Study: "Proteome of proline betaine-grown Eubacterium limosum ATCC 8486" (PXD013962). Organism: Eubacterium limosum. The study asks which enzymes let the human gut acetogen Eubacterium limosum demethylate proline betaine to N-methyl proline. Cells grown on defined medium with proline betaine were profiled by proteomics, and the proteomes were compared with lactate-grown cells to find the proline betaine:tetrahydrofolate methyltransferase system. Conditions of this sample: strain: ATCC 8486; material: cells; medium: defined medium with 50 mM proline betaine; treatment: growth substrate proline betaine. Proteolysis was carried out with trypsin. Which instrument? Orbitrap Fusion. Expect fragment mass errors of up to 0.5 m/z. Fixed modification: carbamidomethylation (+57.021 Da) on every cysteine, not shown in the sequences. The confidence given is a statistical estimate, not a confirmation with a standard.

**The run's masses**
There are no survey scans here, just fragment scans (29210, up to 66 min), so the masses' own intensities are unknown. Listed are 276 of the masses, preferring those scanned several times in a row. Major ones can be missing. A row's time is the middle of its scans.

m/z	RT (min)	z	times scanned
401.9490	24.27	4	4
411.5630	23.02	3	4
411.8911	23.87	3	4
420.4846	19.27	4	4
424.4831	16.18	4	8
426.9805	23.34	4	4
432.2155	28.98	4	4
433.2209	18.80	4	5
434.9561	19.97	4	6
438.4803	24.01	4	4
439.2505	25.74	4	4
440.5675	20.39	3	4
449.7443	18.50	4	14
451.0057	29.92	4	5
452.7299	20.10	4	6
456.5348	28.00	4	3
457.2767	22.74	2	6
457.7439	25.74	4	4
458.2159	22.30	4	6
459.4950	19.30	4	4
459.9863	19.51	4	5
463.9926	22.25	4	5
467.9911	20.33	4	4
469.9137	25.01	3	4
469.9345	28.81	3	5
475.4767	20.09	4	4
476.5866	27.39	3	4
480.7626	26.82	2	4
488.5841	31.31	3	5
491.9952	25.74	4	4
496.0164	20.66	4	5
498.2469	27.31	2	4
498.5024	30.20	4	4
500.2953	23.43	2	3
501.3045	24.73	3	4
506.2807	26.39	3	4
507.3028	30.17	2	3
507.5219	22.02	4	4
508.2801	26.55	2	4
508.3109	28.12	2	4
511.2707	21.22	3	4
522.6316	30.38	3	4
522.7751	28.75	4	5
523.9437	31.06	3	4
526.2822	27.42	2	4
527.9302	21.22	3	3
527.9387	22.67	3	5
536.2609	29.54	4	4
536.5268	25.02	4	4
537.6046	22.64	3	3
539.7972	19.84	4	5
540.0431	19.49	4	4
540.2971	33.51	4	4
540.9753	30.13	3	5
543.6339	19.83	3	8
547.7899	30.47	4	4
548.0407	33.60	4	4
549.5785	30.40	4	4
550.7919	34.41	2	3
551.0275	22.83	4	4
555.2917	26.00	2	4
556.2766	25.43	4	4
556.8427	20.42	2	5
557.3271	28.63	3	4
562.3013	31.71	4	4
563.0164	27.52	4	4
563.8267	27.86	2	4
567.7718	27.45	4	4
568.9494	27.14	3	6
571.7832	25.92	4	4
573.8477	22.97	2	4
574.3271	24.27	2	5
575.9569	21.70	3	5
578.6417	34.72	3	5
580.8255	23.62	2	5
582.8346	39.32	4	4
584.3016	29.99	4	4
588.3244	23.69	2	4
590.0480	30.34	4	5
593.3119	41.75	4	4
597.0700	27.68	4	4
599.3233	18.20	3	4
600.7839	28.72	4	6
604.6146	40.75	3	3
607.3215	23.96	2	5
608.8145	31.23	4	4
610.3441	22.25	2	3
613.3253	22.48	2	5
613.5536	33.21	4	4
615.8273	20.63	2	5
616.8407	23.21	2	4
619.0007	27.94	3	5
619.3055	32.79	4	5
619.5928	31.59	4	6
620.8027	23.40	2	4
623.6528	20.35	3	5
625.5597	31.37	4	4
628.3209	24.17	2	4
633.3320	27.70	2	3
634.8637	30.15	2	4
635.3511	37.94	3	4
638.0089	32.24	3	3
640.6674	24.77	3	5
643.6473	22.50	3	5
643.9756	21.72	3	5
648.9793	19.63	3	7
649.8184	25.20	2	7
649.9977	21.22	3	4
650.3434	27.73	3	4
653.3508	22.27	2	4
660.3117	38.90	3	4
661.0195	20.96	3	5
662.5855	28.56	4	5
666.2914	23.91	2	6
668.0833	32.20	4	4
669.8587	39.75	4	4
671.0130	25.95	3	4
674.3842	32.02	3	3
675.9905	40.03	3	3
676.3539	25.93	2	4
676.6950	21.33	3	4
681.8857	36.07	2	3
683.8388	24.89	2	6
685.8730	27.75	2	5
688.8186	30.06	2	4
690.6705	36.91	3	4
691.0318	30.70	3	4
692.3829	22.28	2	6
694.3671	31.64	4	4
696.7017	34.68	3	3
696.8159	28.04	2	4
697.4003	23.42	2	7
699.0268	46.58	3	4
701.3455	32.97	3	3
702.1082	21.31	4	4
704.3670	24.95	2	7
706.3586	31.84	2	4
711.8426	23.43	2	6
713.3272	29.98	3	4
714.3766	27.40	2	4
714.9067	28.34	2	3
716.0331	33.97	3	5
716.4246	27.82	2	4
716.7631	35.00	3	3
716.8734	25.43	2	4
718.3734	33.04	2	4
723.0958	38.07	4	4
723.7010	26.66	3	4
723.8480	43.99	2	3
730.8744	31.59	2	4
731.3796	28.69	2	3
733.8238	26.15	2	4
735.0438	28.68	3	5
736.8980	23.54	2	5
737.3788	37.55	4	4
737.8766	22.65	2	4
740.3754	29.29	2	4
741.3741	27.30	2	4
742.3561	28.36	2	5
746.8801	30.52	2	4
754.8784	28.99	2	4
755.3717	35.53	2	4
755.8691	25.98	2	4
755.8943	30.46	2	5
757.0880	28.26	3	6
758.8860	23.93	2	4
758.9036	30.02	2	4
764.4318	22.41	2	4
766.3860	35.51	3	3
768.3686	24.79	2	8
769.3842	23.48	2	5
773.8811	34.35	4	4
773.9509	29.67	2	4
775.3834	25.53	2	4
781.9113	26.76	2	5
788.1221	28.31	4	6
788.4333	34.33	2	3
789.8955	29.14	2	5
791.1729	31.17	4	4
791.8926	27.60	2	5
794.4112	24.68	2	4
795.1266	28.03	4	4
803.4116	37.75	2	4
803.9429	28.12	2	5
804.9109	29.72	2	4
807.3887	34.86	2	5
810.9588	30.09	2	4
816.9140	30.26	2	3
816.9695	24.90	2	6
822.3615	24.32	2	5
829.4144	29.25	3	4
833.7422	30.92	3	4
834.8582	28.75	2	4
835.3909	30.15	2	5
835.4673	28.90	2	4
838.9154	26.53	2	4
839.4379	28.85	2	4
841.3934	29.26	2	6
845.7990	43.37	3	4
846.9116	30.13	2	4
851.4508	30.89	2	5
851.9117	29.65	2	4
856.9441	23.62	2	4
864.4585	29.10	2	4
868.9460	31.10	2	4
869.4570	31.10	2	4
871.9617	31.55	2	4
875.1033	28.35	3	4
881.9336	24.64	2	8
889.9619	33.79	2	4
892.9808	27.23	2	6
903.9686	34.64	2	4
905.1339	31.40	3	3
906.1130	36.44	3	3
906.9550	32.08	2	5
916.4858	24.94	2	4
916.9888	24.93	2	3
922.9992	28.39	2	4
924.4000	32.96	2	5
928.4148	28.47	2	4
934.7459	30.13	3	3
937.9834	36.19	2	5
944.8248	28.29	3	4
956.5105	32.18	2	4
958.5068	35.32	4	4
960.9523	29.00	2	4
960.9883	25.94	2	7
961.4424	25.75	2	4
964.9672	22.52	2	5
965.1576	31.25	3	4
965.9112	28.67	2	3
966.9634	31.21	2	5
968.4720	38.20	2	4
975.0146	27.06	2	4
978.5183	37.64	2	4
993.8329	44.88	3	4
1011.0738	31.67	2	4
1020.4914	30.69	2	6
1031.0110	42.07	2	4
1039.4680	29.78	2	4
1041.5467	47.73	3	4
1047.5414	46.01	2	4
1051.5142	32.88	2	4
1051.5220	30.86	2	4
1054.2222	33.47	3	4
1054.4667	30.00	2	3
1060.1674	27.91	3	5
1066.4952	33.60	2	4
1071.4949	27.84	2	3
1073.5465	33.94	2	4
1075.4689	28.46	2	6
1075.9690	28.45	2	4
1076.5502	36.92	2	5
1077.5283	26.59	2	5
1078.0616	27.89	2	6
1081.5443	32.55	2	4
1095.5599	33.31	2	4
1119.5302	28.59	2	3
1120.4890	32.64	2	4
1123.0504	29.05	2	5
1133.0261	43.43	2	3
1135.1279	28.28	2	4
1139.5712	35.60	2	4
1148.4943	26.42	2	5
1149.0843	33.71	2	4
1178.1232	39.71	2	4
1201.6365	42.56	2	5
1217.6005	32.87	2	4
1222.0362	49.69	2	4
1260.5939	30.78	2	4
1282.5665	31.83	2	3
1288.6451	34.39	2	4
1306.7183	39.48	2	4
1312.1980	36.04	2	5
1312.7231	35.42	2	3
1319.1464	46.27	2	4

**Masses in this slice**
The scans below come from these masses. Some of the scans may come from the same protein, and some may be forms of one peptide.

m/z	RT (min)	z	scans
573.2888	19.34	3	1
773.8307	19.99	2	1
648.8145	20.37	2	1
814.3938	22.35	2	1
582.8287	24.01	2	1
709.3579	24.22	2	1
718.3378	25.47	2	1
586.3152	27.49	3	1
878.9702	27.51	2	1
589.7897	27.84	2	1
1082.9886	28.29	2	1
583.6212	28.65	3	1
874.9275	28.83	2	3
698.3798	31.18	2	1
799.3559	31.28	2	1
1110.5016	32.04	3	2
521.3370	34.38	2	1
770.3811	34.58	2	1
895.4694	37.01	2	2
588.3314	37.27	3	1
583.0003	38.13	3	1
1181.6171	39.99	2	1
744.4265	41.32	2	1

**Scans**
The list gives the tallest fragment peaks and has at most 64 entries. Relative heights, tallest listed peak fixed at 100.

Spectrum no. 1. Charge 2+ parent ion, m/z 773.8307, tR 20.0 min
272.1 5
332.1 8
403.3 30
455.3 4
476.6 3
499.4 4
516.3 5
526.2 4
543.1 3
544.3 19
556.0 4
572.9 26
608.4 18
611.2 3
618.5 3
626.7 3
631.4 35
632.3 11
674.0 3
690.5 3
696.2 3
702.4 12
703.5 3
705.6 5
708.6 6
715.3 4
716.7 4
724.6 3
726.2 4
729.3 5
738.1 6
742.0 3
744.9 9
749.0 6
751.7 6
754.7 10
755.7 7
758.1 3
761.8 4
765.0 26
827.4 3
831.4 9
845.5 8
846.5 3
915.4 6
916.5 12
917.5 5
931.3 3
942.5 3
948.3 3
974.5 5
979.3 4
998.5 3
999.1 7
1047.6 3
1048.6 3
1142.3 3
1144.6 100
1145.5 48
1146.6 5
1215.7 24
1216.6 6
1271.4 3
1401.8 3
Top hit: MAEAPSEEAPEEEK 99%
Identified fragments: b3 at 332.1 | b4 at 403.3 | y10++ at 572.9 | y11++ at 608.4 | y5 at 631.4 | y5 iso1 at 632.3 | y6 at 702.4 | y6 iso1 at 703.5 | y13++ at 708.6 | precursor-H2O++ at 765.0 | b8-H2O at 827.4 | y7 at 831.4 | b8 at 845.5 | b8 iso1 at 846.5 | b9 at 916.5 | b9 iso1 at 917.5 | y8-H2O at 942.5 | y9 at 1047.6 | y10 at 1144.6 | y10 iso1 at 1145.5 | y11 at 1215.7 | y11 iso1 at 1216.6

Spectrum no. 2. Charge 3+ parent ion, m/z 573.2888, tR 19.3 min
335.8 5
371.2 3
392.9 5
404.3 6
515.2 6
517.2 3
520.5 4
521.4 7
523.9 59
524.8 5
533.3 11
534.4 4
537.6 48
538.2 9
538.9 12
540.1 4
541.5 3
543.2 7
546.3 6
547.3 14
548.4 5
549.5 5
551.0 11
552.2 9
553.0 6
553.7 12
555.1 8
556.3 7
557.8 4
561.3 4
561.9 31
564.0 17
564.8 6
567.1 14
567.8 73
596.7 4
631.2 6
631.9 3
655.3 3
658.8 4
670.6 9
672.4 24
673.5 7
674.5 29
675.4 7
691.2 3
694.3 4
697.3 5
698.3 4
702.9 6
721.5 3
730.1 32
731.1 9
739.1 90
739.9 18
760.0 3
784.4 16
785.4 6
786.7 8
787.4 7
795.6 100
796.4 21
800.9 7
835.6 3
Top hit: KIESVDYVNHETQR 99%
Identified fragments: b3 at 371.2 | y3 at 404.3 | y8++ at 523.9 | y4 at 533.3 | y4 iso1 at 534.4 | y5 at 670.6 | b6 at 672.4 | b6 iso1 at 673.5 | y11++ at 674.5 | y12++ at 739.1 | y6 at 784.4 | y6 iso1 at 785.4 | y13++ at 795.6

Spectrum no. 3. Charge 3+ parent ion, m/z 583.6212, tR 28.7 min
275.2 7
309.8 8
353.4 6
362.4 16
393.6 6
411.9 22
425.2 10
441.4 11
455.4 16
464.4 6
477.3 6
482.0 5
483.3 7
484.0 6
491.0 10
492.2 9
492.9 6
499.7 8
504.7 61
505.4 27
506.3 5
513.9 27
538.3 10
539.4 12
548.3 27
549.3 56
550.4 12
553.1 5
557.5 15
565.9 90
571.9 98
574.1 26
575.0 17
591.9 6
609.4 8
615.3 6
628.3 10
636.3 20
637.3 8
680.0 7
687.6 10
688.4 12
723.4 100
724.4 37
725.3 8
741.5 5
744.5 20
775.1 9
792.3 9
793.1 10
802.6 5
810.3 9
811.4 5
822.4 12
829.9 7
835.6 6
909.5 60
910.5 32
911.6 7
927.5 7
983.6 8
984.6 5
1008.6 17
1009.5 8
Top hit: EADIHFDVVSSPSFAK 90%
Identified fragments: y5++ at 275.2 | y7++ at 362.4 | y8++ at 411.9 | b8-H2O++ at 455.4 | b8++ at 464.4 | b9-H2O++ at 504.7 | b9++ at 513.9 | b5-H2O or b10-H2O++ at 548.3 | y5 at 549.3 | y5 iso1 at 550.4 | b10++ at 557.5 | y6 at 636.3 | y6 iso1 at 637.3 | y7 at 723.4 | y7 iso1 at 724.4 | y14++ at 775.1 | b15-H2O++ at 793.1 | b7-H2O or y15++ at 810.3 | y8 at 822.4 | b8 at 927.5

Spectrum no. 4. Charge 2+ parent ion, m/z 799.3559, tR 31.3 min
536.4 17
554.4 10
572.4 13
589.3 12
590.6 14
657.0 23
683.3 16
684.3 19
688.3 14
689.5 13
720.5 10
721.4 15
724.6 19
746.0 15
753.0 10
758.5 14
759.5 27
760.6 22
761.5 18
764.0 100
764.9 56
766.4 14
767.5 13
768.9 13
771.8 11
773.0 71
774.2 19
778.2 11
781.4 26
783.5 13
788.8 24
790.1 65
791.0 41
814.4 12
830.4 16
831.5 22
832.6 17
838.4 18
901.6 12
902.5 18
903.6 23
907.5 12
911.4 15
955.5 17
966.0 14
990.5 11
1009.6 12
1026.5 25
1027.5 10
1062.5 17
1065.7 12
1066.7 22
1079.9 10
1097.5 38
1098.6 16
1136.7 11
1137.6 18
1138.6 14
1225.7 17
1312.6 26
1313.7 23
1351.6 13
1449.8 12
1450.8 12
Top hit: DGISQADIDFMEEK 99%
Identified fragments: y4 at 536.4 | b6-H2O at 554.4 | b6 at 572.4 | y11++ at 657.0 | y5 at 683.3 | y6-NH3 at 781.4 | precursor-H2O++ at 790.1 | y7 at 911.4 | y8 at 1026.5 | y8 iso1 at 1027.5 | b10 at 1062.5 | y9 at 1097.5 | y9 iso1 at 1098.6 | y10 at 1225.7 | y11 at 1312.6 | y11 iso1 at 1313.7

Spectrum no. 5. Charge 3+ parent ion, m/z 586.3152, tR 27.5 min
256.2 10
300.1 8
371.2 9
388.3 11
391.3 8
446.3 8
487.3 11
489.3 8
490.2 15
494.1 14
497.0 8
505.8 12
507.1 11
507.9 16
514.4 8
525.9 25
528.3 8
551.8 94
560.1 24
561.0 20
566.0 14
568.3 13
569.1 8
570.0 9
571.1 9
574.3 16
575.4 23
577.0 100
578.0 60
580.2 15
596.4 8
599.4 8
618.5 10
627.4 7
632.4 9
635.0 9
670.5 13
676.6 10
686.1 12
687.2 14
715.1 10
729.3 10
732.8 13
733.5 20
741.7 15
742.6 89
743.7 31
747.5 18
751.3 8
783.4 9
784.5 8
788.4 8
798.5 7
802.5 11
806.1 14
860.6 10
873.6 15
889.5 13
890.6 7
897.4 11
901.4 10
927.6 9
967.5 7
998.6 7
Top hit: SSVPPGSSVVIEETIQK 99%
Identified fragments: b3-H2O at 256.2 | b4 at 371.2 | y3 at 388.3 | y4 at 489.3 | b11-H2O++ at 497.0 | b11++ at 505.8 | y5 at 618.5 | b13++ at 635.0 | y14++ at 742.6 | y6 at 747.5 | b9 at 798.5 | b16++ at 806.1 | y7 at 860.6 | b10 at 897.4

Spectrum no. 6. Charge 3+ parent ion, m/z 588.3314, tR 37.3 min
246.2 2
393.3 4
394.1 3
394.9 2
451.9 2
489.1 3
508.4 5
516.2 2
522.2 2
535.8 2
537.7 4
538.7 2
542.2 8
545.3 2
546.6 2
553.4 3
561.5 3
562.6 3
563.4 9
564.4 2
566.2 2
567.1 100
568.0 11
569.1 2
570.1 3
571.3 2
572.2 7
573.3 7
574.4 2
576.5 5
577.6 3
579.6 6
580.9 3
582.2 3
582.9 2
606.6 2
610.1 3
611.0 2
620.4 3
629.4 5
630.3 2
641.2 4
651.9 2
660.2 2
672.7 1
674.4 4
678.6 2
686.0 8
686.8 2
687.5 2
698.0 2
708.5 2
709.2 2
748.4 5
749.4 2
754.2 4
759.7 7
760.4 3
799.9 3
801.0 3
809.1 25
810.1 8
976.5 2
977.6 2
Top hit: M[Oxidation]KGDILIDLQNLFVK 99%
Identified fragments: y3 at 393.3 | b9++ at 508.4 | y9++ at 545.3 | b10-H2O++ at 563.4 | y5 at 620.4 | b11++ at 629.4 | b6 at 674.4 | b12++ at 686.0 | y6 at 748.4 | y6 iso1 at 749.4 | b14++ at 809.1 | y8 at 976.5 | y8 iso1 at 977.6

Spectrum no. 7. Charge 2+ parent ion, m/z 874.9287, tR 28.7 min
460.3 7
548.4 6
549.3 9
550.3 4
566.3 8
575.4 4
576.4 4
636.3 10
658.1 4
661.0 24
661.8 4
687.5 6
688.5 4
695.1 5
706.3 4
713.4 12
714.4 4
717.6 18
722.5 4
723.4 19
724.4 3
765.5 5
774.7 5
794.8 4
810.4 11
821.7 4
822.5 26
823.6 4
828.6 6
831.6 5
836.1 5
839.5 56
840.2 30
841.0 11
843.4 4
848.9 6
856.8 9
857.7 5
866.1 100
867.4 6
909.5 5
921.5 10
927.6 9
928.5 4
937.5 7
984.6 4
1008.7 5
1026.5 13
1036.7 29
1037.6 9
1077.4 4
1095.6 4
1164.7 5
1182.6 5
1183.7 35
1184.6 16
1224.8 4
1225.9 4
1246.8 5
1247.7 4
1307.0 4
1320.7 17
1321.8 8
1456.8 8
Same neutral mass as scan 3, at another charge and at about the same time. Recurring here: that scan's b8, y5, y6, y7 and y8.
Top hit: EADIHFDVVSSPSFAK 99%
Identified fragments: b5-H2O at 548.4 | y5 at 549.3 | y5 iso1 at 550.3 | b5 at 566.3 | y6 at 636.3 | y12++ at 661.0 | b6 at 713.4 | b6 iso1 at 714.4 | y13++ at 717.6 | y7 at 723.4 | y7 iso1 at 724.4 | b7-H2O or y15++ at 810.4 | y8 at 822.5 | y8 iso1 at 823.6 | precursor-H2O++ at 866.1 | b8-H2O at 909.5 | y9 at 921.5 | b8 at 927.6 | b8 iso1 at 928.5 | b9-H2O at 1008.7 | b9 at 1026.5 | y10 at 1036.7 | y10 iso1 at 1037.6 | b10-H2O at 1095.6 | b11-H2O at 1182.6 | y11 at 1183.7 | y11 iso1 at 1184.6 | y12 at 1320.7 | y12 iso1 at 1321.8

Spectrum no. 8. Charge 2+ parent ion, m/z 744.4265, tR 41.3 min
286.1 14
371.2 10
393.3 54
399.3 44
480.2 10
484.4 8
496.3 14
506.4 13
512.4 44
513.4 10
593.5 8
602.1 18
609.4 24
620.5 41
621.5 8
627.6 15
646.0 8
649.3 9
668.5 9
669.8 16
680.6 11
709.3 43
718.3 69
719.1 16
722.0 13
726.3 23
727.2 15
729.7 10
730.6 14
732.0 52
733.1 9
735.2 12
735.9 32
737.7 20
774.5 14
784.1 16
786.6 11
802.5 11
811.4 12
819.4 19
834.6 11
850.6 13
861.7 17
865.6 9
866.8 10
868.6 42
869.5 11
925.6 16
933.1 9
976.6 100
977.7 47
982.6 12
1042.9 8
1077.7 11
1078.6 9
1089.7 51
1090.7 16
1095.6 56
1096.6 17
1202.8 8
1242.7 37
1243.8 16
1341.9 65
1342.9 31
Compared with scan 6, the neutral mass is about 275.13 Da lighter. Shared peaks include scan 6's y3, y5 and y8. Moved by the same mass: that scan's b6 to 399.3 (b4 here).
Top hit: GDILIDLQNLFVK 99%
Identified fragments: b3 at 286.1 | y3 at 393.3 | b4 at 399.3 | a5 at 484.4 | y4 at 506.4 | b5 at 512.4 | b5 iso1 at 513.4 | y10++ at 602.1 | b6-H2O at 609.4 | y5 at 620.5 | y5 iso1 at 621.5 | y7 at 861.7 | b8 at 868.6 | b8 iso1 at 869.5 | y8 at 976.6 | y8 iso1 at 977.7 | b9 at 982.6 | b10-H2O at 1077.7 | y9 at 1089.7 | y9 iso1 at 1090.7 | b10 at 1095.6 | b10 iso1 at 1096.6 | y10 at 1202.8 | b11 at 1242.7 | b11 iso1 at 1243.8 | b12 at 1341.9 | b12 iso1 at 1342.9

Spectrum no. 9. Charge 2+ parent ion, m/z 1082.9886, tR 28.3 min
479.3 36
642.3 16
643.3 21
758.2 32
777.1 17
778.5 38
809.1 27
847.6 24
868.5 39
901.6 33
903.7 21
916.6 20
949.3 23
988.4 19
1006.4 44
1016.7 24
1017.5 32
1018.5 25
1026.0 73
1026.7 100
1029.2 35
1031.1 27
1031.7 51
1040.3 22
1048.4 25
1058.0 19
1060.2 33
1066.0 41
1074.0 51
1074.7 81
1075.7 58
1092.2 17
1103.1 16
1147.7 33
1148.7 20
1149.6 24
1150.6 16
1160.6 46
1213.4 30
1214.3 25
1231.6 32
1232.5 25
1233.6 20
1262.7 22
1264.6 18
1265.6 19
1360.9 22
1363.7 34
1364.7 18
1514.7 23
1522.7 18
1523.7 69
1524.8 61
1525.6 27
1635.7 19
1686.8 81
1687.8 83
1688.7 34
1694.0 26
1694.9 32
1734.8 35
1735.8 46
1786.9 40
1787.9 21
Top hit: GGHQVYCTDMDEEIVNAVK 99%
Identified fragments: b5 at 479.3 | b6 at 642.3 | y6 at 643.3 | y8 at 901.6 | y9 at 1016.7 | y17++ at 1026.0 | precursor-H2O++ at 1074.0 | y10 at 1147.7 | y10 iso1 at 1148.7 | b10 at 1149.6 | b10 iso1 at 1150.6 | y11 at 1262.7 | b11 at 1264.6 | y12 at 1363.7 | y12 iso1 at 1364.7 | b13 at 1522.7 | y13 at 1523.7 | y13 iso1 at 1524.8 | b14 at 1635.7 | y14 at 1686.8 | y14 iso1 at 1687.8 | b15 at 1734.8 | b15 iso1 at 1735.8

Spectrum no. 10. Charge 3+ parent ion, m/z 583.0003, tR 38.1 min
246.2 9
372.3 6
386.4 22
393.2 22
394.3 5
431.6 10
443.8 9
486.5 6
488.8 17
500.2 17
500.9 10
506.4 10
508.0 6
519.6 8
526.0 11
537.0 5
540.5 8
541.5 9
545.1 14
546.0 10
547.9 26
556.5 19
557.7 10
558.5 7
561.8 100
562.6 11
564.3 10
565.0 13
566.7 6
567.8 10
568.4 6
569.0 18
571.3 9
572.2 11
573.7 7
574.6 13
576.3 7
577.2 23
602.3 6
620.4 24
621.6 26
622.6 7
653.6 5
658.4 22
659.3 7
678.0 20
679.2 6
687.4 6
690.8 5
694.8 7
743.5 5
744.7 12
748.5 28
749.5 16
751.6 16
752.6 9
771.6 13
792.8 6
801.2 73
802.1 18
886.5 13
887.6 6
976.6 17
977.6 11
Relative to scan 6, this peptide measures about 15.99 Da lighter. The peaks in common include scan 6's y3, y5, y6 and y8. Moved by the same mass, divided by the ion's charge: scan 6's b6 to 658.4, b11++ to 621.6, b12++ to 678.0, b14++ to 801.2.
Top hit: MKGDILIDLQNLFVK 99%
Identified fragments: y2 at 246.2 | b7++ at 386.4 | y3 at 393.2 | y3 iso1 at 394.3 | y7++ at 431.6 | b8++ at 443.8 | y8++ at 488.8 | y4 at 506.4 | b10++ at 564.3 | precursor-H2O+++ at 577.2 | y5 at 620.4 | b11++ at 621.6 | b6 at 658.4 | b6 iso1 at 659.3 | b12++ at 678.0 | y13++ at 744.7 | y6 at 748.5 | y6 iso1 at 749.5 | b13++ at 751.6 | b7 at 771.6 | b14++ at 801.2 | b8 at 886.5 | b8 iso1 at 887.6 | y8 at 976.6 | y8 iso1 at 977.6

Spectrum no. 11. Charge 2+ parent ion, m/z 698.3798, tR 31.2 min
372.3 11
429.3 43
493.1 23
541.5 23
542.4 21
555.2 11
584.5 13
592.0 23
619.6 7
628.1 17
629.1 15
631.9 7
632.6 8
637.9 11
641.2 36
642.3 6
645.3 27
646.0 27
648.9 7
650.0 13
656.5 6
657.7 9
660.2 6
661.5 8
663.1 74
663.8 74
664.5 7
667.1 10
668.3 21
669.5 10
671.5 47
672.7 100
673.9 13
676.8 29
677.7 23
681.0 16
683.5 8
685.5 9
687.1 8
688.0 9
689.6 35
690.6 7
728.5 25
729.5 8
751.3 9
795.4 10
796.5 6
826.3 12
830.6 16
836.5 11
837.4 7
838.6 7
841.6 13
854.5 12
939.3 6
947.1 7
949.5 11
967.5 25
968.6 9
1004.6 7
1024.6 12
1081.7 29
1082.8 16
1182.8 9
Top hit: LDYYLSVIGPQK 99%
Identified fragments: y3 at 372.3 | y4 at 429.3 | y5 at 542.4 | b4 at 555.2 | y10++ at 584.5 | y6 at 641.2 | y6 iso1 at 642.3 | b5 at 668.3 | b5 iso1 at 669.5 | precursor-H2O++ at 689.6 | y7 at 728.5 | y7 iso1 at 729.5 | b7-H2O at 836.5 | b7-H2O iso1 at 837.4 | y8 at 841.6 | b7 at 854.5 | b8-H2O at 949.5 | b8 at 967.5 | b8 iso1 at 968.6 | y9 at 1004.6 | b9 at 1024.6

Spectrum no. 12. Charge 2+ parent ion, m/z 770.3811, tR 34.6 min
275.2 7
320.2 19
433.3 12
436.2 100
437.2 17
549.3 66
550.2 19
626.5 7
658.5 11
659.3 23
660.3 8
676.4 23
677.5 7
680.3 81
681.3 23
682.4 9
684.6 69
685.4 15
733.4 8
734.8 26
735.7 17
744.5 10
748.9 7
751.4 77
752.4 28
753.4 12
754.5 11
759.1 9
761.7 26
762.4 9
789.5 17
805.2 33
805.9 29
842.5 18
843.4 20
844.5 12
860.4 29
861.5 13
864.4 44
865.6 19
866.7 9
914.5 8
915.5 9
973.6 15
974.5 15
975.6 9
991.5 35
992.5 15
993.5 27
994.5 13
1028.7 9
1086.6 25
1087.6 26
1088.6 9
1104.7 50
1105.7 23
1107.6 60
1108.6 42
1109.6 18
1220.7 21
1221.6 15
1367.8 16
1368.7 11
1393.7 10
Top hit: TAFINELAMLCEK 99%
Identified fragments: b3 at 320.2 | b4 at 433.3 | y3 at 436.2 | y3 iso1 at 437.2 | y4 at 549.3 | y4 iso1 at 550.2 | b6-NH3 at 659.3 | b6-NH3 iso1 at 660.3 | b6 at 676.4 | b6 iso1 at 677.5 | y5 at 680.3 | y5 iso1 at 681.3 | y11++ at 684.6 | y6-H2O at 733.4 | y6 at 751.4 | y6 iso1 at 752.4 | b7 at 789.5 | b8-H2O at 842.5 | b8-NH3 at 843.4 | b8-NH3 iso1 at 844.5 | b8 at 860.4 | b8 iso1 at 861.5 | y7 at 864.4 | y7 iso1 at 865.6 | b9-H2O at 973.6 | b9-NH3 at 974.5 | b9-NH3 iso1 at 975.6 | b9 at 991.5 | b9 iso1 at 992.5 | y8 at 993.5 | y8 iso1 at 994.5 | b10-H2O at 1086.6 | b10-NH3 at 1087.6 | b10-NH3 iso1 at 1088.6 | b10 at 1104.7 | b10 iso1 at 1105.7 | y9 at 1107.6 | y9 iso1 at 1108.6 | y10 at 1220.7 | y10 iso1 at 1221.6 | y11 at 1367.8 | y11 iso1 at 1368.7 | b12 at 1393.7

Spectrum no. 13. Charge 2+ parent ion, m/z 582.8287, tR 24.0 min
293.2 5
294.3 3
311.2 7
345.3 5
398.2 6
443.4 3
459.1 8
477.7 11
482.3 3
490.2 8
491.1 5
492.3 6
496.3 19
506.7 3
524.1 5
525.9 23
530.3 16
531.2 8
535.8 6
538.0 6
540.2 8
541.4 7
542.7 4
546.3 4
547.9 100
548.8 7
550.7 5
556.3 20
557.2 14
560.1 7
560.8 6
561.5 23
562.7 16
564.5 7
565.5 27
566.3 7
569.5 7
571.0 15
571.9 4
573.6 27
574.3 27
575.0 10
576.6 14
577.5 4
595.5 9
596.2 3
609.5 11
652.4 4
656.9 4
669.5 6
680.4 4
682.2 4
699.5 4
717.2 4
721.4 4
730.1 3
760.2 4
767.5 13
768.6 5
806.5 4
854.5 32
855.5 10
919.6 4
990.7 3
Top hit: NPVSSALHLAR 99%
Identified fragments: b3-H2O at 293.2 | b3 at 311.2 | b4 at 398.2 | y9++ at 477.7 | y4 at 496.3 | y10++ at 525.9 | b6 at 556.3 | y5 at 609.5 | b7-NH3 at 652.4 | b7 at 669.5 | y6 at 680.4 | y7 at 767.5 | y7 iso1 at 768.6 | b8 at 806.5 | y8 at 854.5 | y8 iso1 at 855.5 | b9 at 919.6 | b10 at 990.7

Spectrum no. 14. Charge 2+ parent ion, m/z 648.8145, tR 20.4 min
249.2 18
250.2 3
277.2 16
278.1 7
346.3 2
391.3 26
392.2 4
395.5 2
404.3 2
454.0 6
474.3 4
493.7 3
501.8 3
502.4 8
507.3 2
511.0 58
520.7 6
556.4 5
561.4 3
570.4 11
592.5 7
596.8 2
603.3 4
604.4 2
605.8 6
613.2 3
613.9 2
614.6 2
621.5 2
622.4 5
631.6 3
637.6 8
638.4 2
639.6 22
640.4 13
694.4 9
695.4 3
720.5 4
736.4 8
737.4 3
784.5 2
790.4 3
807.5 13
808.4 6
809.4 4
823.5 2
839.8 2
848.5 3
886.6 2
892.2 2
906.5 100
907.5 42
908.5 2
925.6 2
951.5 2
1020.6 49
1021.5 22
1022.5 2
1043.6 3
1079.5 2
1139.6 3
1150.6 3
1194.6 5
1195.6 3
Top hit: IYNPDGYQQAK 99%
Identified fragments: a2 at 249.2 | b2 at 277.2 | y3 at 346.3 | b3 at 391.3 | b3 iso1 at 392.2 | y8++ at 454.0 | y4 at 474.3 | y9++ at 511.0 | y10++ at 592.5 | b5 at 603.3 | b5 iso1 at 604.4 | precursor-H2O++ at 639.6 | y6 at 694.4 | y6 iso1 at 695.4 | b7 at 823.5 | y8 at 906.5 | y8 iso1 at 907.5 | b8 at 951.5 | y9 at 1020.6 | y9 iso1 at 1021.5 | b9 at 1079.5 | b10 at 1150.6

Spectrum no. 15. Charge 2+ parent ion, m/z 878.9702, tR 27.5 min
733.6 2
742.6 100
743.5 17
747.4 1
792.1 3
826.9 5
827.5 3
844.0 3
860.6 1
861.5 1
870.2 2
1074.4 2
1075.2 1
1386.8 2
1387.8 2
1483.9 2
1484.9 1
Same neutral mass as scan 5, at another charge and at about the same time. Recurring here: that scan's y6, y7 and y14++.
Top hit: SSVPPGSSVVIEETIQK 90%
Identified fragments: y14++ at 742.6 | y6 at 747.4 | y15++ at 792.1 | y7 at 860.6 | precursor-H2O++ at 870.2 | y14 at 1483.9 | y14 iso1 at 1484.9

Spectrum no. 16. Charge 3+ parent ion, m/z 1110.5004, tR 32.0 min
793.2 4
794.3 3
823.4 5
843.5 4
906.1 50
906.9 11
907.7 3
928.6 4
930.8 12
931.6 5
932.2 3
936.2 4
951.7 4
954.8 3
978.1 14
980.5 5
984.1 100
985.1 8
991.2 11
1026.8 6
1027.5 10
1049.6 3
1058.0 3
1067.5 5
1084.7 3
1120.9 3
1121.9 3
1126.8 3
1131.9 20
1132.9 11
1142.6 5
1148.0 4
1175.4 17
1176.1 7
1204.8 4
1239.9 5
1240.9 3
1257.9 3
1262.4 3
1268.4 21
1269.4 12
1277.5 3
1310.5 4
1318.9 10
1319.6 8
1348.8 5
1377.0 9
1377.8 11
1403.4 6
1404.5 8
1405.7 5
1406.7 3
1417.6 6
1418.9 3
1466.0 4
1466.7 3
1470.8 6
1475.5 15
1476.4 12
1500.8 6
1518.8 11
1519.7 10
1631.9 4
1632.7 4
Top hit: unassigned

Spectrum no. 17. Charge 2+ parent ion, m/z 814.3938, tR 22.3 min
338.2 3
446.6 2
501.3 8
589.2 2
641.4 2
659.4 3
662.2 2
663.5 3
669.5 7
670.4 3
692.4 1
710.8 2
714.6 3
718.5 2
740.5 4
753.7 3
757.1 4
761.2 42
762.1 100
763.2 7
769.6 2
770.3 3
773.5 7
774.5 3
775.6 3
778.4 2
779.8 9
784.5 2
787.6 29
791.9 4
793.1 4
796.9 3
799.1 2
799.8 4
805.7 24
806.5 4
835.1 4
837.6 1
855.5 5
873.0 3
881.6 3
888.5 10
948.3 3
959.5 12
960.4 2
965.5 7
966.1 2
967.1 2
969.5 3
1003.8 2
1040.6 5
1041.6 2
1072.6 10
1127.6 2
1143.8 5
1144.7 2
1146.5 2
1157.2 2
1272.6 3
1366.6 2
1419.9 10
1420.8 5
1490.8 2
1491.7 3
Top hit: HAFEALADNASPAASR 99%
Identified fragments: b3-H2O at 338.2 | y5 at 501.3 | y7 at 659.4 | b6 at 669.5 | b6 iso1 at 670.4 | b7 at 740.5 | y8 at 773.5 | y8 iso1 at 774.5 | precursor-H2O++ at 805.7 | b8-H2O at 837.6 | b8 at 855.5 | y9 at 888.5 | y10 at 959.5 | y10 iso1 at 960.4 | b9 at 969.5 | b10 at 1040.6 | b10 iso1 at 1041.6 | y11 at 1072.6 | b11 at 1127.6 | y12 at 1143.8 | y12 iso1 at 1144.7 | y13 at 1272.6 | b14 at 1366.6 | y14 at 1419.9 | y14 iso1 at 1420.8

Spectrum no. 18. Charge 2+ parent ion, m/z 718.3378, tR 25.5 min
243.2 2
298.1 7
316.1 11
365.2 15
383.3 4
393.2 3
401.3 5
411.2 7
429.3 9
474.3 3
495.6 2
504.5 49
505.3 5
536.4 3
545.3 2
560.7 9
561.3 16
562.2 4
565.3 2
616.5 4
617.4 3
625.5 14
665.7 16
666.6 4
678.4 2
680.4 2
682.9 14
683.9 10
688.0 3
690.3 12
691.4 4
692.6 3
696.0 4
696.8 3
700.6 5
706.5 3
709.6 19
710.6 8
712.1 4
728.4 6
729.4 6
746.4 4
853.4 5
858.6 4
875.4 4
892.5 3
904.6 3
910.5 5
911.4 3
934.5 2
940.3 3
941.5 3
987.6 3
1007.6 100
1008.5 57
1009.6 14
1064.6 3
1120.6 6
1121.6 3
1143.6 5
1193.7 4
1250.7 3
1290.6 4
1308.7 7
Top hit: EGELPGYESGLER 99%
Identified fragments: b3-H2O at 298.1 | b3 at 316.1 | a4 at 401.3 | b4-H2O at 411.2 | b4 at 429.3 | y4 at 474.3 | y9++ at 504.5 | y10++ at 560.7 | y5 at 561.3 | y5 iso1 at 562.2 | b6-H2O at 565.3 | y11++ at 625.5 | y6 at 690.3 | y6 iso1 at 691.4 | precursor-H2O++ at 709.6 | b7-H2O at 728.4 | b7 at 746.4 | y7 at 853.4 | b8 at 875.4 | y8-H2O at 892.5 | y8 at 910.5 | y8 iso1 at 911.4 | a9 at 934.5 | y9 at 1007.6 | y9 iso1 at 1008.5 | y10 at 1120.6 | y10 iso1 at 1121.6

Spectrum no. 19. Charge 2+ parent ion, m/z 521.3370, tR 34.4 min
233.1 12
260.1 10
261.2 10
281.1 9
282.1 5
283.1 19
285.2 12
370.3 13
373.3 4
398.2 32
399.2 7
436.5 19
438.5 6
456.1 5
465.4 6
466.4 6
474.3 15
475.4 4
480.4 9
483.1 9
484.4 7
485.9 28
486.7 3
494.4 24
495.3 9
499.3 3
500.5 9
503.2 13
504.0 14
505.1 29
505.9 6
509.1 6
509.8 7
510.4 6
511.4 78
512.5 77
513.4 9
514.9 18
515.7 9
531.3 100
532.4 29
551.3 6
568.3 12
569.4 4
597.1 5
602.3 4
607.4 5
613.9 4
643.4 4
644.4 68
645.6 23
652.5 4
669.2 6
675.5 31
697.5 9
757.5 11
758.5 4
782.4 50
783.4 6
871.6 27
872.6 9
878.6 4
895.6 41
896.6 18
Top hit: GLNILGTLIK 99%
Identified fragments: y2 at 260.1 | b3 at 285.2 | a4 at 370.3 | y3 at 373.3 | b4 at 398.2 | b4 iso1 at 399.2 | y8++ at 436.5 | y4 at 474.3 | y4 iso1 at 475.4 | b5 at 511.4 | y5 at 531.3 | y5 iso1 at 532.4 | b6-NH3 at 551.3 | b6 at 568.3 | b6 iso1 at 569.4 | y6 at 644.4 | y6 iso1 at 645.6 | y7 at 757.5 | y7 iso1 at 758.5 | b8 at 782.4 | b8 iso1 at 783.4 | y8 at 871.6 | y8 iso1 at 872.6 | b9-NH3 at 878.6 | b9 at 895.6 | b9 iso1 at 896.6

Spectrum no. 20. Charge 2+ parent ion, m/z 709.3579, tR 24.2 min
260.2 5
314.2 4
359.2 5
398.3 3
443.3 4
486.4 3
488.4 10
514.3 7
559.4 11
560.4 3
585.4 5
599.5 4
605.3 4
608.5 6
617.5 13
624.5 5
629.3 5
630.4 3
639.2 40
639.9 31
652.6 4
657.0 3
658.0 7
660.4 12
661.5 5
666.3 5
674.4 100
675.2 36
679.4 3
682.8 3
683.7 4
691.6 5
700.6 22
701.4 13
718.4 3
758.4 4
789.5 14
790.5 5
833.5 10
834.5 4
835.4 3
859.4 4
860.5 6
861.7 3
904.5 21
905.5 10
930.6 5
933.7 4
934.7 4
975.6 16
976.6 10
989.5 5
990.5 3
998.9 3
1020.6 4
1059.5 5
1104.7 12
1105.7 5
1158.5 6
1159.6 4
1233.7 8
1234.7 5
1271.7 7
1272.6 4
Top hit: IAEEADETAEVLK 99%
Identified fragments: y2 at 260.2 | b3 at 314.2 | y3 at 359.2 | b4 at 443.3 | a5 at 486.4 | y4 at 488.4 | b5 at 514.3 | y5 at 559.4 | y5 iso1 at 560.4 | y11++ at 617.5 | b6 at 629.3 | y6 at 660.4 | y6 iso1 at 661.5 | precursor-H2O++ at 700.6 | b7 at 758.4 | y7 at 789.5 | y7 iso1 at 790.5 | b8 at 859.4 | y8 at 904.5 | y8 iso1 at 905.5 | b9 at 930.6 | y9 at 975.6 | y9 iso1 at 976.6 | b10 at 1059.5 | y10 at 1104.7 | y10 iso1 at 1105.7 | b11 at 1158.5 | b11 iso1 at 1159.6 | y11 at 1233.7 | y11 iso1 at 1234.7 | b12 at 1271.7 | b12 iso1 at 1272.6

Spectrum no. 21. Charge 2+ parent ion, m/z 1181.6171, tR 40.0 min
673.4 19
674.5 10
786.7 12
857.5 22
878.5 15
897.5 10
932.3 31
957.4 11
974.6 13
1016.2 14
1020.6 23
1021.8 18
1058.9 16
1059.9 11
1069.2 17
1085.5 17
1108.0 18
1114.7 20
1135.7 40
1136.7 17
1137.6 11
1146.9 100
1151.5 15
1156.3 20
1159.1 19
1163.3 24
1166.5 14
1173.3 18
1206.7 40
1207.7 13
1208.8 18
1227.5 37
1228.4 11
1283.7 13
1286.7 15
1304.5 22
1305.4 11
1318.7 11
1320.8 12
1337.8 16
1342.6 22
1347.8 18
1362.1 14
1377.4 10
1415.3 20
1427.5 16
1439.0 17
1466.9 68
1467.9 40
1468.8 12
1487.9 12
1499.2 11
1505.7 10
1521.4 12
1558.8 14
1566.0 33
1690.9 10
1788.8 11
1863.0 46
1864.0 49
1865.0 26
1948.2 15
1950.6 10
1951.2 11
Top hit: IIDASPAEVEMADYAISGLVAVK 90%
Identified fragments: y7 at 673.4 | y7 iso1 at 674.5 | y8 at 786.7 | y9 at 857.5 | b9-H2O at 878.5 | y18++ at 932.3 | y10 at 1020.6 | y11 at 1135.7 | y11 iso1 at 1136.7 | y12 at 1206.7 | y12 iso1 at 1207.7 | b12 at 1227.5 | b12 iso1 at 1228.4 | y13-NH3 at 1320.8 | y13 at 1337.8 | b13 at 1342.6 | y14 at 1466.9 | y14 iso1 at 1467.9 | b14 at 1505.7 | b15-H2O at 1558.8 | y15 at 1566.0 | y18 at 1863.0 | y18 iso1 at 1864.0

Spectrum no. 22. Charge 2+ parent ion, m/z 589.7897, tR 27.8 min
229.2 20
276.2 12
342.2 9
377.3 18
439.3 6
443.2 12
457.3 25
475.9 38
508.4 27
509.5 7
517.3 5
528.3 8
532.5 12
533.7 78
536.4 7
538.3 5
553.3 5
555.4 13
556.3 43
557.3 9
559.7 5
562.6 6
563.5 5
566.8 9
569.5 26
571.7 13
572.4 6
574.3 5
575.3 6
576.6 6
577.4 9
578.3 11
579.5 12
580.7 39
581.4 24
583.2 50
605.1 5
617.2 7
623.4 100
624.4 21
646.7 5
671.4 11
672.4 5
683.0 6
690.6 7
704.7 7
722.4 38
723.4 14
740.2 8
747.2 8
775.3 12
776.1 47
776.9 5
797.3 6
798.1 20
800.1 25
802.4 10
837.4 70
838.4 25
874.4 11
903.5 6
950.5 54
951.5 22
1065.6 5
Top hit: LDIDVDMTTR 99%
Identified fragments: b2 at 229.2 | y2 at 276.2 | b3 at 342.2 | y3 at 377.3 | b4-H2O at 439.3 | b4 at 457.3 | y8++ at 475.9 | y4 at 508.4 | y4 iso1 at 509.5 | a5 at 528.3 | y9++ at 533.7 | b5-H2O at 538.3 | b5 at 556.3 | b5 iso1 at 557.3 | precursor-H2O++ at 580.7 | y5 at 623.4 | y5 iso1 at 624.4 | b6 at 671.4 | b6 iso1 at 672.4 | y6 at 722.4 | y6 iso1 at 723.4 | b7 at 802.4 | y7 at 837.4 | y7 iso1 at 838.4 | b8 at 903.5 | y8 at 950.5 | y8 iso1 at 951.5 | y9 at 1065.6

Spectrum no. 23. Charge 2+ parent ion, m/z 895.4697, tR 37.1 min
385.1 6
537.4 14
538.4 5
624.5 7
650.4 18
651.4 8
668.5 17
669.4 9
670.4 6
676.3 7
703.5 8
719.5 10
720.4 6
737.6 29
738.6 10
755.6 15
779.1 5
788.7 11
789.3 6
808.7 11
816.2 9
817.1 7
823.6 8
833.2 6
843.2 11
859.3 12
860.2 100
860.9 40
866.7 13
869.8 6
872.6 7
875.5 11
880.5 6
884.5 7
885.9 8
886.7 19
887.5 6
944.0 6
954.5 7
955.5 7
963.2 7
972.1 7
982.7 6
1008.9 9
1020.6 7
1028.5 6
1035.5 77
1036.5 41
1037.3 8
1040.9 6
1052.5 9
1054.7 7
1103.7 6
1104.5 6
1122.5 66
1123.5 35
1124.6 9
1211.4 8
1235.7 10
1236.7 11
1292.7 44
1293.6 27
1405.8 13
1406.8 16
Top hit: TIGILGLSPDFGTDDLR 99%
Identified fragments: b6-H2O at 537.4 | b7-H2O at 650.4 | b7-H2O iso1 at 651.4 | b7 at 668.5 | b7 iso1 at 669.4 | y6 at 676.3 | y13++ at 703.5 | b8-H2O at 737.6 | b8-H2O iso1 at 738.6 | b8 at 755.6 | y15++ at 788.7 | y7 at 823.6 | precursor-H2O++ at 886.7 | y9 at 1035.5 | y9 iso1 at 1036.5 | y10-H2O at 1104.5 | y10 at 1122.5 | y10 iso1 at 1123.5 | y11 at 1235.7 | y12 at 1292.7 | y12 iso1 at 1293.6 | y13 at 1405.8

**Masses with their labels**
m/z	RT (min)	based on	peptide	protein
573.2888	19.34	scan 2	KIESVDYVNHETQR	Formate C-acetyltransferase/glycerol dehydratase family glycyl radical enzyme (A0AAC9QSK9)
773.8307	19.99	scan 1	MAEAPSEEAPEEEK	Corrinoid adenosyltransferase (A0AAC9QSY6)
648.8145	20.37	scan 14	IYNPDGYQQAK	UDP-glucose 6-dehydrogenase (A0AAC9W2K0)
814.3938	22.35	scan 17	HAFEALADNASPAASR	Formate C-acetyltransferase/glycerol dehydratase family glycyl radical enzyme (A0AAC9QSK9)
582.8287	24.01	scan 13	NPVSSALHLAR	Corrinoid adenosyltransferase (A0AAC9QSY6)
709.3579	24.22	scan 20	IAEEADETAEVLK	UDP-glucose 6-dehydrogenase (A0AAC9W2K0)
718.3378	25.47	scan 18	EGELPGYESGLER	UDP-glucose 6-dehydrogenase (A0AAC9W2K0)
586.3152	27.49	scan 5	SSVPPGSSVVIEETIQK	UDP-glucose 6-dehydrogenase (A0AAC9W2K0)
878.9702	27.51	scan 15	SSVPPGSSVVIEETIQK	UDP-glucose 6-dehydrogenase (A0AAC9W2K0)
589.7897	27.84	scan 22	LDIDVDMTTR	UDP-glucose 6-dehydrogenase (A0AAC9W2K0)
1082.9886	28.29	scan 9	GGHQVYCTDMDEEIVNAVK	UDP-glucose 6-dehydrogenase (A0AAC9W2K0)
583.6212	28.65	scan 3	EADIHFDVVSSPSFAK	UDP-glucose 6-dehydrogenase (A0AAC9W2K0)
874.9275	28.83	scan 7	EADIHFDVVSSPSFAK	UDP-glucose 6-dehydrogenase (A0AAC9W2K0)
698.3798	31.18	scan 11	LDYYLSVIGPQK	Corrinoid adenosyltransferase (A0AAC9QSY6)
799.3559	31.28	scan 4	DGISQADIDFMEEK	Corrinoid adenosyltransferase (A0AAC9QSY6)
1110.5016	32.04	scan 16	unlabelled	-
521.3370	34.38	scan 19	GLNILGTLIK	Formate C-acetyltransferase/glycerol dehydratase family glycyl radical enzyme (A0AAC9QSK9)
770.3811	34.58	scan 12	TAFINELAMLCEK	UDP-glucose 6-dehydrogenase (A0AAC9W2K0)
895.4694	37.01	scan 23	TIGILGLSPDFGTDDLR	UDP-glucose 6-dehydrogenase (A0AAC9W2K0)
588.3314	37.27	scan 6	M[Oxidation]KGDILIDLQNLFVK	UDP-glucose 6-dehydrogenase (A0AAC9W2K0)
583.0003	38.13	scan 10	MKGDILIDLQNLFVK	UDP-glucose 6-dehydrogenase (A0AAC9W2K0)
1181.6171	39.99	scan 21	IIDASPAEVEMADYAISGLVAVK	UDP-glucose 6-dehydrogenase (A0AAC9W2K0)
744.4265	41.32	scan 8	GDILIDLQNLFVK	UDP-glucose 6-dehydrogenase (A0AAC9W2K0)

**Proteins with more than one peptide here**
- Scans 1, 4, 11 and 13: 4 peptides of Corrinoid adenosyltransferase (B2M23_06185, A0AAC9QSY6). These scans cover residues 84-109, 117-127 and 188-201 of its 335 residues.
- Scans 2, 17 and 19: 3 peptides of Formate C-acetyltransferase/glycerol dehydratase family glycyl radical enzyme (B2M23_04510, A0AAC9QSK9). These scans cover residues 184-197, 663-678 and 718-727 of its 791 residues.
- Scans 3, 5, 6, 7, 8, 9, 10, 12, 14, 15, 18, 20, 21, 22 and 23: 12 peptides of UDP-glucose 6-dehydrogenase (B2M23_05955, A0AAC9W2K0). These scans cover residues 22-53, 120-136, 142-157, 198-243, 277-289, 317-333, 353-363 and 410-424 of its 440 residues.